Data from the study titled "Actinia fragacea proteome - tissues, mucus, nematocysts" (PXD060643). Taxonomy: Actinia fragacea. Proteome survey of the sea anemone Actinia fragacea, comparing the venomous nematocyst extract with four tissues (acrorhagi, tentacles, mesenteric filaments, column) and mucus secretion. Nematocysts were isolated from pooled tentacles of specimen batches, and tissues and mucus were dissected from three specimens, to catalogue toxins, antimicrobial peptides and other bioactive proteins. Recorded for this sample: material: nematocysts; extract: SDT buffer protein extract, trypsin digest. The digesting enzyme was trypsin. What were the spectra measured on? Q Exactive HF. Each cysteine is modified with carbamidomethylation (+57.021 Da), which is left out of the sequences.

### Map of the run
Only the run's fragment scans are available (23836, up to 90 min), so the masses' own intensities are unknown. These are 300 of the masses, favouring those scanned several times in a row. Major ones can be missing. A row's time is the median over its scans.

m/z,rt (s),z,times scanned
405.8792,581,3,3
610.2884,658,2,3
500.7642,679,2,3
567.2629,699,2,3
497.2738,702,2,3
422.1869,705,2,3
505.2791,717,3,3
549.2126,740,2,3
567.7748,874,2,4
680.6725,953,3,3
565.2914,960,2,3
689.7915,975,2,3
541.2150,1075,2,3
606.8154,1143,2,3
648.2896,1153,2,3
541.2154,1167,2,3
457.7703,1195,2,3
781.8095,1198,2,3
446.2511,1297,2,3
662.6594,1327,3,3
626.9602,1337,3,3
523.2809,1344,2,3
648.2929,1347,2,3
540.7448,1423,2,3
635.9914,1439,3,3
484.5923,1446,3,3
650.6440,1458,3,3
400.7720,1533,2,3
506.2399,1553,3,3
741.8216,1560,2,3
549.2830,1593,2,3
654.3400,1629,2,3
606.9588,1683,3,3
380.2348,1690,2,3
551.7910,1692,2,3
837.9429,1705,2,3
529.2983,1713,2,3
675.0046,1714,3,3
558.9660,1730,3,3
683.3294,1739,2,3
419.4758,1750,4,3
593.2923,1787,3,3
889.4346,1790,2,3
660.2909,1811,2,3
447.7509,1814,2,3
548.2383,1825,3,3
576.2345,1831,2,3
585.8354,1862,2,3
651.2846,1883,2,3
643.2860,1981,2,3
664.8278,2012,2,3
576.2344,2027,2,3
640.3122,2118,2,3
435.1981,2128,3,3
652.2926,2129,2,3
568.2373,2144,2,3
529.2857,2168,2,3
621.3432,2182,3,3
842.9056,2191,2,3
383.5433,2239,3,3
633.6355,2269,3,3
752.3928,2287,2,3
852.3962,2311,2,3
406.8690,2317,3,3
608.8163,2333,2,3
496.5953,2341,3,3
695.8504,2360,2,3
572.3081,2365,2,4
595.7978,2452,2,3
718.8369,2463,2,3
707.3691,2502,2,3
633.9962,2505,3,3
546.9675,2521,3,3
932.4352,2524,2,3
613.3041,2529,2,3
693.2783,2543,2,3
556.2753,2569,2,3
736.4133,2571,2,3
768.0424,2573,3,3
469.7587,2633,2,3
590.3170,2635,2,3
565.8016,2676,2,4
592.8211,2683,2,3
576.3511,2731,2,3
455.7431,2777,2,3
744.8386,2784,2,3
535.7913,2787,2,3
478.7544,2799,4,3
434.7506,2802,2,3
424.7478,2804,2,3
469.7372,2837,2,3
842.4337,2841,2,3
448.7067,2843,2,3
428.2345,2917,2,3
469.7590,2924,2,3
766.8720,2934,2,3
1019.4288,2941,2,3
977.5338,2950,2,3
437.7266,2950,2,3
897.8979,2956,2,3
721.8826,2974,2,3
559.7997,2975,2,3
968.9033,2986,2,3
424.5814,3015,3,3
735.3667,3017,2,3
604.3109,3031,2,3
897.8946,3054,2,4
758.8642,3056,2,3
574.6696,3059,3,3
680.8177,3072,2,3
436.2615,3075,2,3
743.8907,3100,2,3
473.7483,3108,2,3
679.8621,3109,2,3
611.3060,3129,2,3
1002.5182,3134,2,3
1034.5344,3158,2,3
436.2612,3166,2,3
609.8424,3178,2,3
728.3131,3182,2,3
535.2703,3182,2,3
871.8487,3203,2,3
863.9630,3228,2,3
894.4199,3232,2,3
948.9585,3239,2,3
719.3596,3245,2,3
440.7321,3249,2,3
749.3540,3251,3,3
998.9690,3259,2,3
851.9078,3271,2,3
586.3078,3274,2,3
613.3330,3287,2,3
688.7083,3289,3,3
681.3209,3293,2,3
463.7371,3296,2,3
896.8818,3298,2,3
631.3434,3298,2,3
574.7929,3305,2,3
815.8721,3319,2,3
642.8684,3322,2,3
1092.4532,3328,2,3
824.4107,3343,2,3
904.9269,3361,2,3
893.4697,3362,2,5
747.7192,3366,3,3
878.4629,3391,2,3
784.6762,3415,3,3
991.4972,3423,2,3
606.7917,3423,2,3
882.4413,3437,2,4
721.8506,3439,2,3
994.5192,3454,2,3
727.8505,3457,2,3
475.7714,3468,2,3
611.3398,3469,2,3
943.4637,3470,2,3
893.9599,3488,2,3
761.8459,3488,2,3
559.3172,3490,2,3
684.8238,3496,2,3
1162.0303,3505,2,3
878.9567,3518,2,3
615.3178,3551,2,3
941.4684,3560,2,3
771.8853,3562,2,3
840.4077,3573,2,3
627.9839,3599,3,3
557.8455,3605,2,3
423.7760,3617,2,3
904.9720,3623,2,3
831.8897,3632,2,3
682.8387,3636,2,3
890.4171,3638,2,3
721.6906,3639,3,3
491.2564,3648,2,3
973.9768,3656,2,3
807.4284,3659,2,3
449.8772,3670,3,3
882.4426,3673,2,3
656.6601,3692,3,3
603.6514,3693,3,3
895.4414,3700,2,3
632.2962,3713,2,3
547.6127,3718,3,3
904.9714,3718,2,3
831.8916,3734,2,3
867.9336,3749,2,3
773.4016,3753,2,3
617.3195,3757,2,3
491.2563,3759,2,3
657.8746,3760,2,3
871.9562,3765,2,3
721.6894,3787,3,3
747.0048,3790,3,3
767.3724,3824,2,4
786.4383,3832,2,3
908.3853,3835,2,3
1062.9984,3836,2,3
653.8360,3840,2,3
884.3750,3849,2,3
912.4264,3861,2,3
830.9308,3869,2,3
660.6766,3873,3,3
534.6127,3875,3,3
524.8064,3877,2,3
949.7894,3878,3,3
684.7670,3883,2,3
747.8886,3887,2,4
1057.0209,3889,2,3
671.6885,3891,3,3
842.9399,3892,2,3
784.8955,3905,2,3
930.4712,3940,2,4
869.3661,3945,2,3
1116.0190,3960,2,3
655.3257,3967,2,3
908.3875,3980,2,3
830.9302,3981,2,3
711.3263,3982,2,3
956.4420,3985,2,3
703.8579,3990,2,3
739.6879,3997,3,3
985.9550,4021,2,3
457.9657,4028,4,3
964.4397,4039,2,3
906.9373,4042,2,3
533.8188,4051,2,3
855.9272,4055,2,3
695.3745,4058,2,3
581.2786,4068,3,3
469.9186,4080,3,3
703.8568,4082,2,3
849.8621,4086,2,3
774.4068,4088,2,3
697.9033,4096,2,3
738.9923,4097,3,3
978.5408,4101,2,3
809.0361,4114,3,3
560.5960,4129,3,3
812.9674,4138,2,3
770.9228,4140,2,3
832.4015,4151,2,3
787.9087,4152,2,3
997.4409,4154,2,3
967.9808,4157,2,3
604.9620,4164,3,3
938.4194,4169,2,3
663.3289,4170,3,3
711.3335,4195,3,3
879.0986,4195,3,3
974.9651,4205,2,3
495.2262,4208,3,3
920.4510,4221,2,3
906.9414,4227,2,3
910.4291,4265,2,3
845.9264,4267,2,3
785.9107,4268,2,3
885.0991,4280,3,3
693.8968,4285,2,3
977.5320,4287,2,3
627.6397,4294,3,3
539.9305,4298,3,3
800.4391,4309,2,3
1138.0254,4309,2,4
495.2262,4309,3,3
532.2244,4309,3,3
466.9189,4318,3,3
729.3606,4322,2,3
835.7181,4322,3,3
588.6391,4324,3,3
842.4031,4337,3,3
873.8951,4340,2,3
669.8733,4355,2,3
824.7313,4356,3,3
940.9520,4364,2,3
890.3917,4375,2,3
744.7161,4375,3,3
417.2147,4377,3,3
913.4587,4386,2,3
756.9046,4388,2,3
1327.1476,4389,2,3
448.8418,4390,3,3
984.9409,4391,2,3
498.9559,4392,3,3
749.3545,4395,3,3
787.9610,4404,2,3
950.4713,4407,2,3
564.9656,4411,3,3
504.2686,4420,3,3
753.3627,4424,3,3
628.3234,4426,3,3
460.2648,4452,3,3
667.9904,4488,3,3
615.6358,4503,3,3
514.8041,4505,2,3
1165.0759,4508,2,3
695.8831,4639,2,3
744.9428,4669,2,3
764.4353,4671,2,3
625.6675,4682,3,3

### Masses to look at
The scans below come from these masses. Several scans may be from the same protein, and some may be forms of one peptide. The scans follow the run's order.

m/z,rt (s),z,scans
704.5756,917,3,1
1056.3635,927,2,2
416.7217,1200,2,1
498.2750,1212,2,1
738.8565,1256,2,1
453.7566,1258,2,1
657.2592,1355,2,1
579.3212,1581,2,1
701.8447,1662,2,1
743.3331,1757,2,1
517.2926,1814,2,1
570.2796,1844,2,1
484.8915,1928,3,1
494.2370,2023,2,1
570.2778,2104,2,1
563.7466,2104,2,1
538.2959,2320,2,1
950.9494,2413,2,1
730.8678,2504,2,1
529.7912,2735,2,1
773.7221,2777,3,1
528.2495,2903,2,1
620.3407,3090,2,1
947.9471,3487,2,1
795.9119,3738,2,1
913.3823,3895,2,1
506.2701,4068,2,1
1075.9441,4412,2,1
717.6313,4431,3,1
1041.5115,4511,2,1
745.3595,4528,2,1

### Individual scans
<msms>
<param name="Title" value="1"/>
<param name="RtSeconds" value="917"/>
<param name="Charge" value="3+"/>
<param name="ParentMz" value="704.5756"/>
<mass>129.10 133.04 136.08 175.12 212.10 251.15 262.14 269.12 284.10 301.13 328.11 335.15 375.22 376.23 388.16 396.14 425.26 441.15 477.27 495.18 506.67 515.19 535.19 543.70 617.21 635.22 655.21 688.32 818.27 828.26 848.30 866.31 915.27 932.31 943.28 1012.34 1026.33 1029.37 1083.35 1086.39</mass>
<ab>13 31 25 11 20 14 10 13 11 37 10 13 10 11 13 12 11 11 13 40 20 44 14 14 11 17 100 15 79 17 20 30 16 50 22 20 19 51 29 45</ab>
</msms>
Fragment ions:
ion	m/z
y1+	175.12
y2+	335.15
y3+	495.18
y4+	655.21
y4++	328.11
y5+	818.27
y6+	932.31
y7+	1029.37
y7++	515.19
y8+	1086.39
y8++	543.70
b2+	301.13
b3+	388.16
b5+	635.22
b8+	866.31
b9+	1026.33
b10+	1083.35
y7-NH3+	1012.34
y7-NH3++	506.67
y8-NH3++	535.19
b5-H2O+	617.21
b8-H2O+	848.30
int PN	212.10
int GPN	269.12
C(cam) immonium	133.04
Y immonium	136.08
Matches:
1. YHSCSGSSCGPNYCCCR (high)
From: Uncharacterized protein LOC116305687 (LOC116305687, A0A6P8IWL1, Actinia tenebrosa)

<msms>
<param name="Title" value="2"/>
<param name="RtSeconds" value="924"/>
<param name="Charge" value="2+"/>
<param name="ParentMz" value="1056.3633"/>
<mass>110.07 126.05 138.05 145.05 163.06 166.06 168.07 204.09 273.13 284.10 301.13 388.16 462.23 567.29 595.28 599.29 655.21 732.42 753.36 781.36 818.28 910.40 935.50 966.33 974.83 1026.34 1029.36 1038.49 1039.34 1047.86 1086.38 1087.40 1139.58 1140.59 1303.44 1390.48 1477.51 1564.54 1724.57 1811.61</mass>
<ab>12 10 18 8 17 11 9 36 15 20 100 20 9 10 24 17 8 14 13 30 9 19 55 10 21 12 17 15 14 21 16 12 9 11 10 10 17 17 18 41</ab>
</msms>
The same neutral mass as scan 1, at another charge and at about the same time. Shared peaks include that scan's b2+, b3+, b9+, y4+, y5+, y7+ and y8+.
Fragment ions:
ion	m/z
y4+	655.21
y5+	818.28
y7+	1029.36
y8+	1086.38
y12+	1477.51
y13+	1564.54
y14+	1724.57
y15+	1811.61
y16++	974.83
b2+	301.13
b3+	388.16
b9+	1026.34
y16-NH3++	966.33
a2+	273.13
precursor-NH3++	1047.86
H immonium	110.07
Matches:
1. YHSCSGSSCGPNYCCCR (very high)
From: Uncharacterized protein LOC116305687 (LOC116305687, A0A6P8IWL1, Actinia tenebrosa)

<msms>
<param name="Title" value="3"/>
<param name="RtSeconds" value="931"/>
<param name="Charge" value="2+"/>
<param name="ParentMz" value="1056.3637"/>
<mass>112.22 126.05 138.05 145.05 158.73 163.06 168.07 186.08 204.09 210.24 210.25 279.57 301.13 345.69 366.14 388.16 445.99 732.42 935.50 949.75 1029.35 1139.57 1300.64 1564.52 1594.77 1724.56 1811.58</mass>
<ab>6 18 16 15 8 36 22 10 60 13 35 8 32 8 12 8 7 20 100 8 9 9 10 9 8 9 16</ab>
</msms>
Same precursor as scan 2 and at about the same time. Shared peaks include scan 2's b2+, b3+, y7+, y13+, y14+ and y15+.
Fragment ions:
ion	m/z
y7+	1029.35
y13+	1564.52
y14+	1724.56
y15+	1811.58
b2+	301.13
b3+	388.16
Matches:
1. YHSCSGSSCGPNYCCCR (high)
From: Uncharacterized protein LOC116305687 (LOC116305687, A0A6P8IWL1, Actinia tenebrosa)

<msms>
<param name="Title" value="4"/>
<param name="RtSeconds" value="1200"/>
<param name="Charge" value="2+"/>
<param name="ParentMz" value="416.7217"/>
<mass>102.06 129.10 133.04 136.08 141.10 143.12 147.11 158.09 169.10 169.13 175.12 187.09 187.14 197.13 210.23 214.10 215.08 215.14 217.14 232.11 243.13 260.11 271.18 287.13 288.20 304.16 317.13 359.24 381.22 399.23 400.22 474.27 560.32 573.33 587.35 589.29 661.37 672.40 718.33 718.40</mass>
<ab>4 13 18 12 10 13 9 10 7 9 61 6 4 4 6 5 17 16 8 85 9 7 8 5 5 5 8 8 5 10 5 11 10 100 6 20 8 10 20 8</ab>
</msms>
Fragment ions:
ion	m/z
y1+	175.12
y2+	304.16
y5+	573.33
y6+	672.40
b2+	260.11
b3+	317.13
y1-NH3+	158.09
y2-NH3+	287.13
y3-H2O+	399.23
y3-NH3+	400.22
a1+	133.04
a2+	232.11
int IE-CO	215.14
int IE	243.13
E immonium	102.06
Matches:
1. CVGVIER (very high)
From: Glutamate dehydrogenase (LOC116298534, A0A6P8ICS6, Actinia tenebrosa)

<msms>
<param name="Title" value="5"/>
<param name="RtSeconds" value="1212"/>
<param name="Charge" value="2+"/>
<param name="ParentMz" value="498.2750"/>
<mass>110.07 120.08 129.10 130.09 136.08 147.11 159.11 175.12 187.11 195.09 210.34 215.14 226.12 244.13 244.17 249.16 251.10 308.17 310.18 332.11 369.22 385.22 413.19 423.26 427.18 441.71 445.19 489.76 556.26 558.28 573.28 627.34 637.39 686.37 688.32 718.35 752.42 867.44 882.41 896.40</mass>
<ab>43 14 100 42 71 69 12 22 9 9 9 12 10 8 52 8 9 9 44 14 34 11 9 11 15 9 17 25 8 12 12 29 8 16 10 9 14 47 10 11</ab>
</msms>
Fragment ions:
ion	m/z
y1+	147.11
y2+	310.18
y3+	423.26
y5+	637.39
y6+	752.42
y7+	867.44
b2+	244.13
b5+	573.28
b6+	686.37
y1-H2O+	129.10
y1-NH3+	130.09
b2-H2O+	226.12
b5-NH3+	556.26
precursor-NH3++	489.76
int TL	215.14
int DDT	332.11
int DDTL	445.19
Y immonium	136.08
Matches:
1. KDDTLLYK (very high)
From: ZP domain-containing protein-like (LOC116286477, A0A6P8H8V9, Actinia tenebrosa)

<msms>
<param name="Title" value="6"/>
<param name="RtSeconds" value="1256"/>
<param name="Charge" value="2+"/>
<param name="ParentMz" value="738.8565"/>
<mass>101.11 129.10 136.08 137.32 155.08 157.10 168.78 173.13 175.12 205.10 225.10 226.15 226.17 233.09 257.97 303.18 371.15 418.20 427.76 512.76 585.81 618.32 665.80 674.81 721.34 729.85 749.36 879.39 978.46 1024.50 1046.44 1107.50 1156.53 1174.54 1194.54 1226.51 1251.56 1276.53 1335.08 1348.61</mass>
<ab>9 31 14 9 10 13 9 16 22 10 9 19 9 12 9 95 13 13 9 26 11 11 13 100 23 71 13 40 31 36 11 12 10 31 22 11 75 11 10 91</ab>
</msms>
Fragment ions:
ion	m/z
y1+	175.12
y3+	303.18
y4+	418.20
y6+	618.32
y8+	879.39
y9+	978.46
y10+	1107.50
y11+	1194.54
y12+	1251.56
y13+	1348.61
y13++	674.81
b2+	226.15
b11+	1174.54
y13-H2O++	665.80
b11-H2O+	1156.53
a1+	101.11
precursor-H2O++	729.85
int PG	155.08
int PGSE	371.15
Matches:
1. KPGSEVNM(ox)TVDAGR (very high)
From: Myotrophin-like (LOC116294760, A0A6P8HS28, Actinia tenebrosa)

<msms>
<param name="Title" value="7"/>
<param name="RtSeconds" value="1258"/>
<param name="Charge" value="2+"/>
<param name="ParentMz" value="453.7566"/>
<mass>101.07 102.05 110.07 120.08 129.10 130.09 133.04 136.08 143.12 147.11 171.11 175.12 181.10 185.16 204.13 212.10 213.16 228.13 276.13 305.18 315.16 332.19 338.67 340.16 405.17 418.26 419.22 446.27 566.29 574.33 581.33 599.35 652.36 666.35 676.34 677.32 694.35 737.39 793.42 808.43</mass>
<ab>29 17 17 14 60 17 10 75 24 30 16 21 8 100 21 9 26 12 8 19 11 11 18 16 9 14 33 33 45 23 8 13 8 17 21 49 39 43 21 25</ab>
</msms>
Fragment ions:
ion	m/z
y1+	147.11
y2+	204.13
y3+	332.19
y4+	419.22
y5+	566.29
y6+	694.35
y7+	793.42
b2+	213.16
y1-H2O+	129.10
y1-NH3+	130.09
y3-NH3+	315.16
y6-H2O+	676.34
y6-NH3+	677.32
y6-H2O++	338.67
a2+	185.16
int VQ	228.13
int QF	276.13
Q immonium	101.07
F immonium	120.08
Matches:
1. IVQFSQGK (very high)
From: Uncharacterized protein LOC116292779 (LOC116292779, A0A6P8HHY8, Actinia tenebrosa)

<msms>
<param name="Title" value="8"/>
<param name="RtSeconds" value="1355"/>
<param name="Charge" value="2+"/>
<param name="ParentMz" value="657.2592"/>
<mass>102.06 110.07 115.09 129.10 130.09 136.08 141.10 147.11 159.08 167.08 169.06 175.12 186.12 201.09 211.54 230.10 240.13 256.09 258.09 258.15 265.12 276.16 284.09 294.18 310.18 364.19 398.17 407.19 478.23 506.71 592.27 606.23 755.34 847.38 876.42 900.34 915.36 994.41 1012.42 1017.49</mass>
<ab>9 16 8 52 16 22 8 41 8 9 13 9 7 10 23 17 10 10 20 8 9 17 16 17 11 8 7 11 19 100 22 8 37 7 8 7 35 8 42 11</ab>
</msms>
Fragment ions:
ion	m/z
y1+	147.11
y2+	276.16
y3+	407.19
y4+	478.23
y5+	592.27
y6+	755.34
y7+	915.36
y8+	1012.42
y8++	506.71
y1-H2O+	129.10
y1-NH3+	130.09
y2-H2O+	258.15
y8-H2O+	994.41
b2-H2O+	169.06
b3-H2O+	284.09
a1+	102.06
a2+	159.08
int PC-CO	230.10
int PC	258.09
int PCYNA	606.23
Y immonium	136.08
Matches:
1. EGDPCYNAMEK (very high)
From: Uncharacterized protein LOC116292779 (LOC116292779, A0A6P8HHY8, Actinia tenebrosa)

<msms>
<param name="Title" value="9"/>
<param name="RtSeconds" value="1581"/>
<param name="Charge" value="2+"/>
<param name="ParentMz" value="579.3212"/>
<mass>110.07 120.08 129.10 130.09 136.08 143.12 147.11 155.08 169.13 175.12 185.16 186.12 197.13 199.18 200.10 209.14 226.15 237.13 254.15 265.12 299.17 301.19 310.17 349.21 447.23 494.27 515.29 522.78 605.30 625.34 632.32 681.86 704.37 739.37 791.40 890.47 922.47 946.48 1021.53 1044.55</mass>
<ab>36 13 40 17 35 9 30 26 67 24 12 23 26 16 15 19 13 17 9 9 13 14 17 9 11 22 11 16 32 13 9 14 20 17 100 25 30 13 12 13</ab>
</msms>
Fragment ions:
ion	m/z
y1+	147.11
y2+	310.17
y3+	447.23
y5+	605.30
y6+	704.37
y7+	791.40
y8+	890.47
y9++	494.27
y10+	1044.55
y10++	522.78
y1-H2O+	129.10
y1-NH3+	130.09
a2+	143.12
int GP	155.08
int PV-CO	169.13
int PV	197.13
int GPV	254.15
H immonium	110.07
Y immonium	136.08
Matches:
1. LGPVSVGTHYK (very high)
From: Uncharacterized protein LOC116295397 (LOC116295397, A0A6P8HUT3, Actinia tenebrosa)

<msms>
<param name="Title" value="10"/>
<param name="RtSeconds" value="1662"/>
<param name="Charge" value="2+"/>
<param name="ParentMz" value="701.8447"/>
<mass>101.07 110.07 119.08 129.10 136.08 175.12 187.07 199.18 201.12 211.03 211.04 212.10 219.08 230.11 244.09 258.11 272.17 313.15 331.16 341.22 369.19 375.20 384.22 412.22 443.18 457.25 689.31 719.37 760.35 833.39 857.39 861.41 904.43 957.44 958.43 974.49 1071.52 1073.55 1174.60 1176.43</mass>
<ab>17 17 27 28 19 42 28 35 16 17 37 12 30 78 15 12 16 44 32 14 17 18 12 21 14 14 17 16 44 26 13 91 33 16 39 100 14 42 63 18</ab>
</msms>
Fragment ions: no assignments
Matches: unidentified

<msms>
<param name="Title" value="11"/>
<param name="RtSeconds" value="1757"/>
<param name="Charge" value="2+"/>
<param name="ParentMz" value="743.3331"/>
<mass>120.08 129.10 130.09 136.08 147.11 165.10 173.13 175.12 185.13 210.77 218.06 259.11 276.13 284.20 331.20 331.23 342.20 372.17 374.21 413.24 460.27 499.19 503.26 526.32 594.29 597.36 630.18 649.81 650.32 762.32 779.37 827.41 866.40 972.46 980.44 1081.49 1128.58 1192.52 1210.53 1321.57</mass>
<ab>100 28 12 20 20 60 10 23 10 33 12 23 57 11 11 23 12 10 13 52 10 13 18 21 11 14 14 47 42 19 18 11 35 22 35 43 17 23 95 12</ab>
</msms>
Fragment ions:
ion	m/z
y1+	175.12
y3+	374.21
y4+	503.26
y6+	779.37
y7+	866.40
y8+	980.44
y9+	1081.49
y10+	1210.53
b2+	276.13
y10-H2O+	1192.52
y11-NH3+	1321.57
b2-NH3+	259.11
F immonium	120.08
Matches:
1. FQETNSEFEQAR (very high)
From: Structural maintenance of chromosomes protein (LOC116286877, A0A6P8H0W8, Actinia tenebrosa)

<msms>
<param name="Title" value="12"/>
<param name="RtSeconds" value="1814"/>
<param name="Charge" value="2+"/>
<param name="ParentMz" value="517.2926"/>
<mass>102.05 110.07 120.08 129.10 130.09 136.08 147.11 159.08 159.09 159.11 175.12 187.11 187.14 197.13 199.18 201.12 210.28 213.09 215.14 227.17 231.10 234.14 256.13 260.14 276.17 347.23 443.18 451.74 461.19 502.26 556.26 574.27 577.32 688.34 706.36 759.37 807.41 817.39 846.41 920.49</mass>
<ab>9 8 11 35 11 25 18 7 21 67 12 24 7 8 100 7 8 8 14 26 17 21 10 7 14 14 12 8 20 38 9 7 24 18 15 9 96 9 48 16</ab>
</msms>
Fragment ions:
ion	m/z
y1+	147.11
y2+	234.14
y3+	347.23
y5+	577.32
y6+	706.36
y7+	807.41
y8+	920.49
b2+	227.17
y1-H2O+	129.10
y1-NH3+	130.09
y8-H2O++	451.74
a2+	199.18
int LT-CO	187.14
int LT-H2O	197.13
int IS	201.12
int TE-H2O	213.09
int LT	215.14
int TE	231.10
int TETE	461.19
E immonium	102.05
Matches:
1. LLTETEISK (very high)
From: Uncharacterized protein LOC116292779 (LOC116292779, A0A6P8HHY8, Actinia tenebrosa)

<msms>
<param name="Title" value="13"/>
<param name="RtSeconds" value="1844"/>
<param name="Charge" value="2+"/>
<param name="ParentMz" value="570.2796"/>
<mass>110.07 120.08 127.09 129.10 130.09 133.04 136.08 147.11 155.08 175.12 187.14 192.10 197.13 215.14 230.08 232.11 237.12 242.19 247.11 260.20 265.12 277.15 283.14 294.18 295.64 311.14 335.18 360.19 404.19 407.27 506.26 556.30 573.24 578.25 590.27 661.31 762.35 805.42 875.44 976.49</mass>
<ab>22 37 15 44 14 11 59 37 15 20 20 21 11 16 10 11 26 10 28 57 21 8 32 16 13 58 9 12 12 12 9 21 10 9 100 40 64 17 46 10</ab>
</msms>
Fragment ions:
ion	m/z
y1+	175.12
y5+	590.27
y5++	295.64
y6+	661.31
y7+	762.35
y8+	875.44
y9+	976.49
b2+	265.12
y5-NH3+	573.24
b2-H2O+	247.11
b3-H2O+	360.19
a2+	237.12
int TL-CO	187.14
int TL-H2O	197.13
int TL	215.14
C(cam) immonium	133.04
Y immonium	136.08
Matches:
1. YTLTAPSACR (very high)
From: Uncharacterized protein LOC116292779 (LOC116292779, A0A6P8HHY8, Actinia tenebrosa)

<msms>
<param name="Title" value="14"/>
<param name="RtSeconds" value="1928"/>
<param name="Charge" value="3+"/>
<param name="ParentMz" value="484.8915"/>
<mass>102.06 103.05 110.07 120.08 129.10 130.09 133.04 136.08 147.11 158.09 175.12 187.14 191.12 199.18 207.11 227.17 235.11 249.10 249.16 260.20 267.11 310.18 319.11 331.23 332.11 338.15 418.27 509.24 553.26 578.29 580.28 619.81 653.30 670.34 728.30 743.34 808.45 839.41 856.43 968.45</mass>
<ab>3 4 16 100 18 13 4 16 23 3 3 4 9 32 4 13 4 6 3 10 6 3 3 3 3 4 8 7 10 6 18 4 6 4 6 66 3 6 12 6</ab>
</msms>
Fragment ions:
ion	m/z
y1+	147.11
y2+	260.20
y3+	331.23
y4+	418.27
y5+	578.29
y7+	839.41
y8+	968.45
y9++	553.26
y11++	653.30
b6+	728.30
y1-H2O+	129.10
y1-NH3+	130.09
a2+	191.12
int EH-H2O	249.10
int EH	267.11
int CSA	319.11
int AEH	338.15
E immonium	102.06
H immonium	110.07
F immonium	120.08
C(cam) immonium	133.04
Matches:
1. FAEHENFCSAIK (very high)
From: Myotrophin-like (LOC116294760, A0A6P8HS28, Actinia tenebrosa)
Probably co-isolated: ILYANYGR, charge 2, m/z 485.26; its peaks: y1+ 175.12, b2+ 227.17, y4+ 509.24, y5+ 580.28, y6+ 743.34, y7+ 856.43

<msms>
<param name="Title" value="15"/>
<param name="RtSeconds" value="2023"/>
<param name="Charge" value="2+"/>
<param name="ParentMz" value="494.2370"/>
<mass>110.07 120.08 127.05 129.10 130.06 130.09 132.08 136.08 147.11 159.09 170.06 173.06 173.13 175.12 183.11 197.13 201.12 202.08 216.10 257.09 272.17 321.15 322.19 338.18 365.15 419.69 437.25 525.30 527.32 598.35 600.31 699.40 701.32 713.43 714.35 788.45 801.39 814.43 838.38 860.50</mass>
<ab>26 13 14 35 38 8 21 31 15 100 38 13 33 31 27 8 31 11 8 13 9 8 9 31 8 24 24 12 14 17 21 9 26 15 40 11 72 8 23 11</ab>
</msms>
Fragment ions:
ion	m/z
y1+	175.12
y2+	338.18
y3+	437.25
y4+	600.31
y5+	714.35
y6+	801.39
y2-NH3+	321.15
int SNY	365.15
Y immonium	136.08
W immonium	159.09
Matches:
1. WSNYVYR (very high)
From: Hemicentin-1-like (LOC116297261, A0A6P8I0R0, Actinia tenebrosa)

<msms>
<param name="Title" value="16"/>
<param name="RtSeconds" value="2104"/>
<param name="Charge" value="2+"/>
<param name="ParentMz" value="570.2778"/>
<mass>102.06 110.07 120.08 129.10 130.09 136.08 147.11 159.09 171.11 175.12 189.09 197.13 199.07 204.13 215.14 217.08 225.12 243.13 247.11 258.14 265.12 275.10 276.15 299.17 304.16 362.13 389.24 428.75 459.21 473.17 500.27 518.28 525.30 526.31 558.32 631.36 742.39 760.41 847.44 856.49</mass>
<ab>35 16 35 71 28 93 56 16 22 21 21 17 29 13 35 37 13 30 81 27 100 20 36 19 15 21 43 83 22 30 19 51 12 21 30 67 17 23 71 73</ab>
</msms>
Fragment ions:
ion	m/z
y1+	147.11
y2+	276.15
y3+	389.24
y4+	518.28
y5+	631.36
y6+	760.41
y7+	847.44
y1-H2O+	129.10
y1-NH3+	130.09
y2-H2O+	258.14
y4-H2O+	500.27
y6-H2O+	742.39
b2-H2O+	275.10
b3-H2O+	362.13
a1+	102.06
a2+	265.12
int SE-CO	189.09
int SE-H2O	199.07
int EI-CO	215.14
int SE	217.08
int EI-H2O	225.12
int EI	243.13
int SEIE	459.21
Y immonium	136.08
Matches:
1. EYSEIELEK (very high)
From: Glutamate dehydrogenase (LOC116298534, A0A6P8ICS6, Actinia tenebrosa)

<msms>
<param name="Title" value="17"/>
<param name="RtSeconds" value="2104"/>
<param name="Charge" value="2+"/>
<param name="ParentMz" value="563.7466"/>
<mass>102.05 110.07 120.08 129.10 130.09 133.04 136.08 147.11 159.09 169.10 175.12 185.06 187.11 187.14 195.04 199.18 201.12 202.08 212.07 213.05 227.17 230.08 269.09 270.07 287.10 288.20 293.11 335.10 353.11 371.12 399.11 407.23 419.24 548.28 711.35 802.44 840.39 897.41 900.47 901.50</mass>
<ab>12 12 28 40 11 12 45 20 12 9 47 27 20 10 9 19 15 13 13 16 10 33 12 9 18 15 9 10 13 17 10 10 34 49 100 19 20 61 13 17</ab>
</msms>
Fragment ions:
ion	m/z
y1+	175.12
y2+	288.20
y3+	419.24
y4+	548.28
y5+	711.35
y6+	840.39
y7+	897.41
b2+	230.08
b3+	287.10
b2-H2O+	212.07
b2-NH3+	213.05
b3-H2O+	269.09
b3-NH3+	270.07
b4-NH3+	399.11
a2+	202.08
int EY	293.11
E immonium	102.05
Y immonium	136.08
Matches:
1. DNGEYEMIR (very high)
From: Glutamate dehydrogenase (LOC116298534, A0A6P8ICS6, Actinia tenebrosa)

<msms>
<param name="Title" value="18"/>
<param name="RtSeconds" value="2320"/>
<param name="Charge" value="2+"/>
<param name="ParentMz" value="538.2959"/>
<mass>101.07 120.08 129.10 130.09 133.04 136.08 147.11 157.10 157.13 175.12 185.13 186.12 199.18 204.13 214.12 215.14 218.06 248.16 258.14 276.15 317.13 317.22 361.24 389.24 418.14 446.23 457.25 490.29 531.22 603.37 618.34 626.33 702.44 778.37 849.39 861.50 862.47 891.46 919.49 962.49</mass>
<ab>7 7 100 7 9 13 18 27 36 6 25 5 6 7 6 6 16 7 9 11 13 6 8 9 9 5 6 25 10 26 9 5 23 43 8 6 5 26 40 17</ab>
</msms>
Fragment ions:
ion	m/z
y1+	147.11
y2+	248.16
y3+	361.24
y4+	490.29
y5+	618.34
y6+	778.37
y7+	891.46
y7++	446.23
y8+	962.49
b2+	185.13
y1-H2O+	129.10
y1-NH3+	130.09
a2+	157.13
int CQE	418.14
int ICQE	531.22
Q immonium	101.07
C(cam) immonium	133.04
Matches:
1. LAICQELTK (very high)
From: Uncharacterized protein LOC116295397 (LOC116295397, A0A6P8HUT3, Actinia tenebrosa)

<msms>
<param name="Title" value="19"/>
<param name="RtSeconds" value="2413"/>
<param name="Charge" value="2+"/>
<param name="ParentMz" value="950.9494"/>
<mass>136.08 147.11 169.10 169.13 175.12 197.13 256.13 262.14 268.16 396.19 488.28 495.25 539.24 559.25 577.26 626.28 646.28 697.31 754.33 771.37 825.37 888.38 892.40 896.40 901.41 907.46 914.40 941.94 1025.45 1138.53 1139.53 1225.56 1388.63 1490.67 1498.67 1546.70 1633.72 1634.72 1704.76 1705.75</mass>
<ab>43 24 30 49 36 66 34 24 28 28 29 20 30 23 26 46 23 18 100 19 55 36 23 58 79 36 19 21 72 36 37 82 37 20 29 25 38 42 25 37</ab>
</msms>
Fragment ions:
ion	m/z
y1+	147.11
y2+	262.14
y5+	539.24
y6+	626.28
y7+	697.31
y8+	754.33
y9+	825.37
y10+	896.40
y11+	1025.45
y12+	1138.53
y13+	1225.56
y14+	1388.63
y16+	1546.70
y17+	1633.72
y18+	1704.76
y19++	901.41
b2+	197.13
b3+	268.16
y19-H2O++	892.40
b6-H2O+	495.25
a2+	169.13
precursor-H2O++	941.94
int PA	169.10
int PAS	256.13
int PASGTY	577.26
Y immonium	136.08
y12+ iso1	1139.53
y17+ iso1	1634.72
y18+ iso1	1705.75
Matches:
1. VPASGTYSIEAAGASGGYDK (very high)
From: Uncharacterized protein LOC116295397 (LOC116295397, A0A6P8HUT3, Actinia tenebrosa)

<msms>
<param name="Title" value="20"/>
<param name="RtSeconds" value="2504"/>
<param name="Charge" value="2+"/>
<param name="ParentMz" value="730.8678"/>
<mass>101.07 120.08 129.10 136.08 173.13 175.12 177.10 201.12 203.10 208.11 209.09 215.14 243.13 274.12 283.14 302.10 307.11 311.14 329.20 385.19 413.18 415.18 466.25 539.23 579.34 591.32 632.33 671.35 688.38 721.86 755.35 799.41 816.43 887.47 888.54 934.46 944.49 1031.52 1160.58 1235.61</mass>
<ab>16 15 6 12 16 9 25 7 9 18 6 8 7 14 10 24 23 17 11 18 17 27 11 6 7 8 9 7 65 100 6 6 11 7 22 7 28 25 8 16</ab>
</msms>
Fragment ions:
ion	m/z
y1+	175.12
y5+	591.32
y6+	688.38
y7+	816.43
y8+	887.47
y9+	944.49
y10+	1031.52
y12+	1235.61
b3+	283.14
y6-NH3+	671.35
y7-NH3+	799.41
y11-H2O+	1160.58
b2-H2O+	208.11
b2-NH3+	209.09
b4-NH3+	413.18
b8-H2O+	755.35
a1+	101.07
precursor-H2O++	721.86
F immonium	120.08
Matches:
1. QPGFSGAQPPATFR (very high)
From: Uncharacterized protein LOC116296472 (LOC116296472, A0A6P8I5T8, Actinia tenebrosa)

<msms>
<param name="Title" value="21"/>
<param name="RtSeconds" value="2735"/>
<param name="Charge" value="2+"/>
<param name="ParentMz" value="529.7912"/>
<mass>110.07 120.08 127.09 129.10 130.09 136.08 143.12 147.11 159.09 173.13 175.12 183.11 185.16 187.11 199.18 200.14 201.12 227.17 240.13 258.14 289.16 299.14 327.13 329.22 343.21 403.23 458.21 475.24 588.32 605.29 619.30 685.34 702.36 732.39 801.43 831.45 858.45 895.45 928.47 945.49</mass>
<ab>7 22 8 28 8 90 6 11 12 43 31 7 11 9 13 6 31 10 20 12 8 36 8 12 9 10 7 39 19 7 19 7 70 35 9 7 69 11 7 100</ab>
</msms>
Fragment ions:
ion	m/z
y1+	175.12
y2+	289.16
y3+	475.24
y4+	588.32
y5+	702.36
y6+	801.43
y7+	858.45
y8+	945.49
b2+	201.12
b3+	258.14
y3-NH3+	458.21
y5-NH3+	685.34
y8-NH3+	928.47
b2-H2O+	183.11
b3-H2O+	240.13
a2+	173.13
W immonium	159.09
Matches:
1. ISGVNIWNR (very high)
From: Uncharacterized protein LOC116292779 (LOC116292779, A0A6P8HHY8, Actinia tenebrosa)
Probably co-isolated: YYLTDLDR, charge 2, m/z 529.76; its peaks: b2+ 327.13, y3+ 403.23, y5+ 619.30, y6+ 732.39, y7+ 895.45

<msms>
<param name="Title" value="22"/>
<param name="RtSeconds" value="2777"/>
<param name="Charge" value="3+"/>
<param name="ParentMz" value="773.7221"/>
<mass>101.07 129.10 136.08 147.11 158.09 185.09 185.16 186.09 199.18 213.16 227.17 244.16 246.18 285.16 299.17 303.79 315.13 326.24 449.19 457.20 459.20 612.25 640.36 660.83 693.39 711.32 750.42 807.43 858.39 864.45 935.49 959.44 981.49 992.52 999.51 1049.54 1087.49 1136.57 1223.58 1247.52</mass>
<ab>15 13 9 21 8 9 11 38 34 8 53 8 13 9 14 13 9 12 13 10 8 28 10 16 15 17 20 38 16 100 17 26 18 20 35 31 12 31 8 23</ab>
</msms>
Fragment ions:
ion	m/z
y1+	147.11
y2+	246.18
y7+	693.39
y8+	750.42
y9+	807.43
y10+	864.45
y11+	935.49
y12+	992.52
y13+	1049.54
y14+	1136.57
b2+	227.17
b3+	326.24
b6+	640.36
y1-H2O+	129.10
a2+	199.18
int GQ-CO	158.09
int LV-CO	185.16
int GQ	186.09
int LV	213.16
int VGQ	285.16
int GQE	315.13
Q immonium	101.07
Matches:
1. ILVGQEGSSNPTSGGAGGGGGSFVVK (very high)
From: Uncharacterized protein LOC116295397 (LOC116295397, A0A6P8HUT3, Actinia tenebrosa)

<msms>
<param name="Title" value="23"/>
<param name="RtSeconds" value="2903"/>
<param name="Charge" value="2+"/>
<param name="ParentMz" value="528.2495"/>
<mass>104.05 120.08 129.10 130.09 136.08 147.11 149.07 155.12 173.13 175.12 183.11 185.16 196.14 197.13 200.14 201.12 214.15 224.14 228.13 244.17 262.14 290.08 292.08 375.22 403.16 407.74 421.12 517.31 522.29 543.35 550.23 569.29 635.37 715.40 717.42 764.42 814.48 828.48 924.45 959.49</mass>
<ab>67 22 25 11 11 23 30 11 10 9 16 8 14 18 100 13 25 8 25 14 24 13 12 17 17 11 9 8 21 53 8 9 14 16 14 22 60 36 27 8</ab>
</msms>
Fragment ions:
ion	m/z
y1+	147.11
y2+	262.14
y3+	375.22
y4+	522.29
y5+	635.37
y6+	764.42
y7+	924.45
b2+	292.08
b3+	421.12
y1-H2O+	129.10
y1-NH3+	130.09
int CEL	403.16
int CELF	550.23
M immonium	104.05
F immonium	120.08
Matches:
1. MCELFLDK (very high)
From: Glutamate dehydrogenase (LOC116298534, A0A6P8ICS6, Actinia tenebrosa)

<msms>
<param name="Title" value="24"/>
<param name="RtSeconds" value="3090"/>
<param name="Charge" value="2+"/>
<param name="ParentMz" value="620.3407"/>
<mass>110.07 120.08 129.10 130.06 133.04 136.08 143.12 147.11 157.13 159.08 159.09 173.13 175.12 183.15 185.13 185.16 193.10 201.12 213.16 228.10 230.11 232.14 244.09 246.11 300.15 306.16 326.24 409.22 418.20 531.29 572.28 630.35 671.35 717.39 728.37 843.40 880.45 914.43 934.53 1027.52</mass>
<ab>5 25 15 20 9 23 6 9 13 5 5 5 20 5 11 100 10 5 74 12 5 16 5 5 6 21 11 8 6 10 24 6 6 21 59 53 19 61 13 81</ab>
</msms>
Fragment ions:
ion	m/z
y1+	175.12
y3+	409.22
y4+	572.28
y5+	671.35
y6+	728.37
y7+	843.40
y8+	914.43
y9+	1027.52
b2+	213.16
b3+	326.24
a2+	185.16
int LA-CO	157.13
int LA	185.13
int ADG	244.09
int LAD	300.15
Y immonium	136.08
Matches:
1. LVLADGVYYAR (very high)
From: Probable aminopeptidase NPEPL1 (LOC116306163, A0A6P8IY42, Actinia tenebrosa)

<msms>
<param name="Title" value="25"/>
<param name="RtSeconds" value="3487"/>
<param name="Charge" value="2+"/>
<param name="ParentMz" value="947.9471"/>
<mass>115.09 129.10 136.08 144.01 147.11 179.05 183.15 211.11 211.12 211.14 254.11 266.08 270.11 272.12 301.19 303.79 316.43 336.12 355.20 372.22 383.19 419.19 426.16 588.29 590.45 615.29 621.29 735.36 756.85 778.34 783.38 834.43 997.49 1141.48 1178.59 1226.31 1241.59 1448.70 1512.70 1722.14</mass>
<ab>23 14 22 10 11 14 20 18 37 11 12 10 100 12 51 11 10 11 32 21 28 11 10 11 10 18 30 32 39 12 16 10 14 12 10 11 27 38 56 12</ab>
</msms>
Fragment ions:
ion	m/z
y1+	147.11
y3+	301.19
y4+	372.22
y6+	588.29
y7+	735.36
y8+	834.43
y9+	997.49
y11+	1241.59
y11++	621.29
y14+	1512.70
y14++	756.85
b3+	270.11
b4+	383.19
y1-H2O+	129.10
y4-NH3+	355.20
y14-CH4SO+	1448.70
int PL-CO	183.15
int PL	211.14
int PSS-H2O	254.11
int PSS	272.12
Y immonium	136.08
Matches:
1. GN(deam)PLPSSPM(ox)YVFTDAPGK (high)
From: Hemicentin-1-like (LOC116297261, A0A6P8I0R0, Actinia tenebrosa)

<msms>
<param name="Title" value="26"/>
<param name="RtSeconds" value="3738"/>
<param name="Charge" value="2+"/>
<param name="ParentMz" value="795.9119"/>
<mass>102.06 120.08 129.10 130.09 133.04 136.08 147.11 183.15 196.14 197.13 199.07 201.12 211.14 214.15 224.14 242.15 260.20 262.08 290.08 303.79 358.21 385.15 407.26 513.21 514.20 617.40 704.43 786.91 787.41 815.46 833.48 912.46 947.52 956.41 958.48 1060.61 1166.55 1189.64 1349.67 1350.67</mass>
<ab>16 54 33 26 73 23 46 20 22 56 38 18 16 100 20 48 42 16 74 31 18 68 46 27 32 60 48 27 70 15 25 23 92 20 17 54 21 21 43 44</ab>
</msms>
Fragment ions:
ion	m/z
y1+	147.11
y2+	260.20
y3+	407.26
y5+	617.40
y6+	704.43
y7+	833.48
y8+	947.52
y9+	1060.61
y10+	1189.64
y11+	1349.67
b2+	242.15
y1-H2O+	129.10
y1-NH3+	130.09
y7-H2O+	815.46
b2-H2O+	224.14
b3-NH3+	385.15
b4-H2O+	513.21
b4-NH3+	514.20
b8-H2O+	956.41
b10-H2O+	1166.55
a2+	214.15
precursor-H2O++	786.91
int PL-CO	183.15
int PL	211.14
int CE-CO	262.08
int CE	290.08
int PLF	358.21
E immonium	102.06
F immonium	120.08
C(cam) immonium	133.04
y11+ iso1	1350.67
Matches:
1. QLCEINESPLFLK (very high)
From: COP9 signalosome complex subunit 6 (LOC116291659, A0A6P8HPW2, Actinia tenebrosa)

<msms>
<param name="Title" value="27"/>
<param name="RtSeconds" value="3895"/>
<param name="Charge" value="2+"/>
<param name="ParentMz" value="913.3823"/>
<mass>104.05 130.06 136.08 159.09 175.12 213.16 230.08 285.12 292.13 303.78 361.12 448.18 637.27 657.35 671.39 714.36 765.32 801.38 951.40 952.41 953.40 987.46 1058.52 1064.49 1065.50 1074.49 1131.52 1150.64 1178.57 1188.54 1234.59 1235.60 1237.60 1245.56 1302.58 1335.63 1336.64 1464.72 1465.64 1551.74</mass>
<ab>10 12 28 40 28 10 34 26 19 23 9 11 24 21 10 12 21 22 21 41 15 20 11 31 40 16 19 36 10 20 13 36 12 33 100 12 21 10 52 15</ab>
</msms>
Relative to scan 15, this peptide measures about 838.29 Da heavier. Recurring here: that scan's y1+, y5+ and y6+.
Fragment ions:
ion	m/z
y1+	175.12
y5+	714.36
y6+	801.38
y7+	987.46
y8+	1074.49
y9+	1131.52
y10+	1188.54
y11+	1245.56
y12+	1302.58
y13+	1465.64
b3+	230.08
b4+	361.12
M immonium	104.05
Y immonium	136.08
W immonium	159.09
Matches:
1. GDGMYGGGGSWSNYVYR (very high)
From: Hemicentin-1-like (LOC116297261, A0A6P8I0R0, Actinia tenebrosa)

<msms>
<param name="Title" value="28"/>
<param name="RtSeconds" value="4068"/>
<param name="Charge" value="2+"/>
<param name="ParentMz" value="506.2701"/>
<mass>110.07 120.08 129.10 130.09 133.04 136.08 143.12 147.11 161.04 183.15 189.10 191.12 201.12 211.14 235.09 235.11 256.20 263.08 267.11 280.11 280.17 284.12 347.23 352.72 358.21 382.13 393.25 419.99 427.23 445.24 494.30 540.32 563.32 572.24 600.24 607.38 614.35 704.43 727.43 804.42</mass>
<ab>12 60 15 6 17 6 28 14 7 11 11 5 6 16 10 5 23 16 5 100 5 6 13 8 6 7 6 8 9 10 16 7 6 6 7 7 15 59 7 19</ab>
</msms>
Fragment ions:
ion	m/z
y1+	147.11
y3+	347.23
y4+	494.30
y5+	607.38
y6+	704.43
y6++	352.72
y1-H2O+	129.10
y1-NH3+	130.09
a1+	133.04
a2+	280.11
int PL-CO	183.15
int SL	201.12
int PL	211.14
int FS	235.11
int FPL	358.21
int PLFS	445.24
F immonium	120.08
Matches:
1. CFPLFSLK (very high)
From: Probable aminopeptidase NPEPL1 (LOC116306163, A0A6P8IY42, Actinia tenebrosa)

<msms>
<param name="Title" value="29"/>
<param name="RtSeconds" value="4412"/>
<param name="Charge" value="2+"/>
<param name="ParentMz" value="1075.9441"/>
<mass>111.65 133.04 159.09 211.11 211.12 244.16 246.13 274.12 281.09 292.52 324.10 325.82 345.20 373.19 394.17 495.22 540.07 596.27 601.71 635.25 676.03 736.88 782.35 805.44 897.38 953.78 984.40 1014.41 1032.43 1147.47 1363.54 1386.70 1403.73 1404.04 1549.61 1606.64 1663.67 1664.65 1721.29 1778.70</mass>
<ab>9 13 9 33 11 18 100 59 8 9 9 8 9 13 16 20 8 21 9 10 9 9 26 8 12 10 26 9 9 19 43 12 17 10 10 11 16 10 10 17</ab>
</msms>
Fragment ions:
ion	m/z
y3+	394.17
y4+	495.22
y5+	596.27
y6+	782.35
y7+	897.38
y8+	984.40
y9+	1147.47
y11+	1363.54
y12+	1549.61
y13+	1606.64
y14+	1663.67
y15+	1778.70
b2+	274.12
b3+	373.19
a1+	133.04
a2+	246.13
a3+	345.20
W immonium	159.09
Matches:
1. CIVDGGWSEYSDWTTCSK (very high)
From: Hemicentin-1-like (LOC116297261, A0A6P8I0R0, Actinia tenebrosa)

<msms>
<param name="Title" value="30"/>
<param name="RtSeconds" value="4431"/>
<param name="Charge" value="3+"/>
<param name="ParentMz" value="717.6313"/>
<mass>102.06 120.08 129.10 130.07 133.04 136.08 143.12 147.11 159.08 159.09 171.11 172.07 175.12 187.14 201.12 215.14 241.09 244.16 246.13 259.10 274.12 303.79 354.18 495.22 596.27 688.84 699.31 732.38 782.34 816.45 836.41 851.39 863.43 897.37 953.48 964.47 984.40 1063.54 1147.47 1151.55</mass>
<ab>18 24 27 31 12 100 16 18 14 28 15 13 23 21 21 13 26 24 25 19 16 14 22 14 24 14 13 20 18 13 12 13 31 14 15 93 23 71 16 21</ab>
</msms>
Same neutral mass as scan 29, in a different charge state and at about the same time. Recurring here: that scan's b2+, y4+, y5+, y6+, y7+, y8+ and y9+.
Fragment ions:
ion	m/z
y1+	147.11
y4+	495.22
y5+	596.27
y6+	782.34
y7+	897.37
y8+	984.40
y9+	1147.47
b2+	274.12
y1-H2O+	129.10
a1+	133.04
a2+	246.13
E immonium	102.06
Y immonium	136.08
W immonium	159.09
Matches:
1. CIVDGGWSEYSDWTTCSK (high)
From: Hemicentin-1-like (LOC116297261, A0A6P8I0R0, Actinia tenebrosa)

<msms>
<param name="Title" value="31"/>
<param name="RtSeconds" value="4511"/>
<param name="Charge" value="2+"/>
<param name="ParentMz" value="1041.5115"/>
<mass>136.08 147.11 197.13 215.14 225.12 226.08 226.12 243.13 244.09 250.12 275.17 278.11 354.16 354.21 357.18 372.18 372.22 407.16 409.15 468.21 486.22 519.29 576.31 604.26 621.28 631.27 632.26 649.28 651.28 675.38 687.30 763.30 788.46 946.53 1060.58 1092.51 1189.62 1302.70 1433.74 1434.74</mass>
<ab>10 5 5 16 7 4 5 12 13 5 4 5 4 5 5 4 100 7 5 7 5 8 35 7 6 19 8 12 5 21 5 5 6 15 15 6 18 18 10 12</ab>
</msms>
Fragment ions:
ion	m/z
y1+	147.11
y3+	275.17
y4+	372.22
y5+	519.29
y6+	576.31
y7+	675.38
y8+	788.46
y10+	946.53
y11+	1060.58
y12+	1189.62
y13+	1302.70
y14+	1433.74
b2+	243.13
b3+	372.18
b4+	486.22
b5+	649.28
y4-H2O+	354.21
b2-H2O+	225.12
b3-H2O+	354.16
b4-H2O+	468.21
b5-H2O+	631.27
b6-NH3+	763.30
a2+	215.14
a5+	621.28
int EN-H2O	226.08
int PGA	226.12
int EN	244.09
int NY-CO	250.12
int NY	278.11
int LEN	357.18
int ENY	407.16
int NYM	409.15
Y immonium	136.08
y14+ iso1	1434.74
Matches:
1. ELENYMLENGTIVGFPGAK (very high)
From: Glutamate dehydrogenase (LOC116298534, A0A6P8ICS6, Actinia tenebrosa)

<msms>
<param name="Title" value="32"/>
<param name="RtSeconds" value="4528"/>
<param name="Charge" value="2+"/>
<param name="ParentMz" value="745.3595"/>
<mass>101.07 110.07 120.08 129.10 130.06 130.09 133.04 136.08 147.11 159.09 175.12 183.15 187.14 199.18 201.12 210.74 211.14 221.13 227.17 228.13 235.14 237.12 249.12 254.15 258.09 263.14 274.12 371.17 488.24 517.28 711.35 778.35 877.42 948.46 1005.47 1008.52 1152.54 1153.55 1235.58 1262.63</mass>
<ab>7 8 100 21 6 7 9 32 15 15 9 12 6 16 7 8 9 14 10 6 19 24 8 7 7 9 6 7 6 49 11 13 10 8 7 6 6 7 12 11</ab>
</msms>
Fragment ions:
ion	m/z
y2+	237.12
b2+	263.14
b6+	778.35
b7+	877.42
b8+	948.46
b9+	1005.47
b10+	1152.54
b11-H2O+	1235.58
a2+	235.14
int FT-CO	221.13
int VAG	228.13
int FT	249.12
H immonium	110.07
F immonium	120.08
Y immonium	136.08
b10+ iso1	1153.55
Matches:
1. VYNTYHVAGFTFA (very high)
From: Glutamate dehydrogenase (LOC116298534, A0A6P8ICS6, Actinia tenebrosa)

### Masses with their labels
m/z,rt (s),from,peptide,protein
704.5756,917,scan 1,YHSCSGSSCGPNYCCCR,Uncharacterized protein LOC116305687 (A0A6P8IWL1)
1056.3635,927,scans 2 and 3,YHSCSGSSCGPNYCCCR,Uncharacterized protein LOC116305687 (A0A6P8IWL1)
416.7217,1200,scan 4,CVGVIER,Glutamate dehydrogenase (A0A6P8ICS6)
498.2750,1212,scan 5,KDDTLLYK,ZP domain-containing protein-like (A0A6P8H8V9)
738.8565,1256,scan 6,KPGSEVNM(ox)TVDAGR,Myotrophin-like (A0A6P8HS28)
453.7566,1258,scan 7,IVQFSQGK,Uncharacterized protein LOC116292779 (A0A6P8HHY8)
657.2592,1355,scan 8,EGDPCYNAMEK,Uncharacterized protein LOC116292779 (A0A6P8HHY8)
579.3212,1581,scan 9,LGPVSVGTHYK,Uncharacterized protein LOC116295397 (A0A6P8HUT3)
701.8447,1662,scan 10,unassigned,-
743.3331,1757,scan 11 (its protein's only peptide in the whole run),FQETNSEFEQAR,Structural maintenance of chromosomes protein (A0A6P8H0W8) (rests on one peptide)
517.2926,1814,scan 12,LLTETEISK,Uncharacterized protein LOC116292779 (A0A6P8HHY8)
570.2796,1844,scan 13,YTLTAPSACR,Uncharacterized protein LOC116292779 (A0A6P8HHY8)
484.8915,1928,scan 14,FAEHENFCSAIK,Myotrophin-like (A0A6P8HS28)
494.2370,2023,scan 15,WSNYVYR,Hemicentin-1-like (A0A6P8I0R0)
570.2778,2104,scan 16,EYSEIELEK,Glutamate dehydrogenase (A0A6P8ICS6)
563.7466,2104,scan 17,DNGEYEMIR,Glutamate dehydrogenase (A0A6P8ICS6)
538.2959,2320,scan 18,LAICQELTK,Uncharacterized protein LOC116295397 (A0A6P8HUT3)
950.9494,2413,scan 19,VPASGTYSIEAAGASGGYDK,Uncharacterized protein LOC116295397 (A0A6P8HUT3)
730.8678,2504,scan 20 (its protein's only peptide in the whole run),QPGFSGAQPPATFR,Uncharacterized protein LOC116296472 (A0A6P8I5T8) (rests on one peptide)
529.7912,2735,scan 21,ISGVNIWNR,Uncharacterized protein LOC116292779 (A0A6P8HHY8)
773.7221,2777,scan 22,ILVGQEGSSNPTSGGAGGGGGSFVVK,Uncharacterized protein LOC116295397 (A0A6P8HUT3)
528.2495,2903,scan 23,MCELFLDK,Glutamate dehydrogenase (A0A6P8ICS6)
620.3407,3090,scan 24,LVLADGVYYAR,Probable aminopeptidase NPEPL1 (A0A6P8IY42)
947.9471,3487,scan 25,GN(deam)PLPSSPM(ox)YVFTDAPGK,Hemicentin-1-like (A0A6P8I0R0)
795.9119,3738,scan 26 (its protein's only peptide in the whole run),QLCEINESPLFLK,COP9 signalosome complex subunit 6 (A0A6P8HPW2) (rests on one peptide)
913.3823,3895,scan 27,GDGMYGGGGSWSNYVYR,Hemicentin-1-like (A0A6P8I0R0)
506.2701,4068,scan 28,CFPLFSLK,Probable aminopeptidase NPEPL1 (A0A6P8IY42)
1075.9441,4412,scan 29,CIVDGGWSEYSDWTTCSK,Hemicentin-1-like (A0A6P8I0R0)
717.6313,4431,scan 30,CIVDGGWSEYSDWTTCSK,Hemicentin-1-like (A0A6P8I0R0)
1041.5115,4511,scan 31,ELENYMLENGTIVGFPGAK,Glutamate dehydrogenase (A0A6P8ICS6)
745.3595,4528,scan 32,VYNTYHVAGFTFA,Glutamate dehydrogenase (A0A6P8ICS6)

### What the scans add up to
- Scans 4, 16, 17, 23, 31 and 32: 6 peptides of Glutamate dehydrogenase (LOC116298534, A0A6P8ICS6, Actinia tenebrosa). These scans cover residues 48-55, 108-116, 175-183, 310-316, 330-348 and 526-538 of its 538 residues.
- Scans 6 and 14: 2 peptides of Myotrophin-like (LOC116294760, A0A6P8HS28, Actinia tenebrosa). These scans cover residues 8-19 and 32-45 of its 134 residues.
- Scans 7, 8, 12, 13 and 21: 5 peptides of Uncharacterized protein LOC116292779 (LOC116292779, A0A6P8HHY8, Actinia tenebrosa). These scans cover residues 260-270, 696-703, 1173-1190 and 1217-1226 of its 1229 residues.
- Scans 9, 18, 19 and 22: 4 peptides of Uncharacterized protein LOC116295397 (LOC116295397, A0A6P8HUT3, Actinia tenebrosa). These scans cover residues 81-89, 263-273, 292-311 and 340-365 of its 538 residues.
- Scans 15, 25, 27, 29 and 30: 4 peptides of Hemicentin-1-like (LOC116297261, A0A6P8I0R0, Actinia tenebrosa). These scans cover residues 101-117, 167-184 and 660-677 of its 1064 residues.
- Scans 24 and 28: 2 peptides of Probable aminopeptidase NPEPL1 (LOC116306163, A0A6P8IY42, Actinia tenebrosa). These scans cover residues 127-134 and 341-351 of its 503 residues.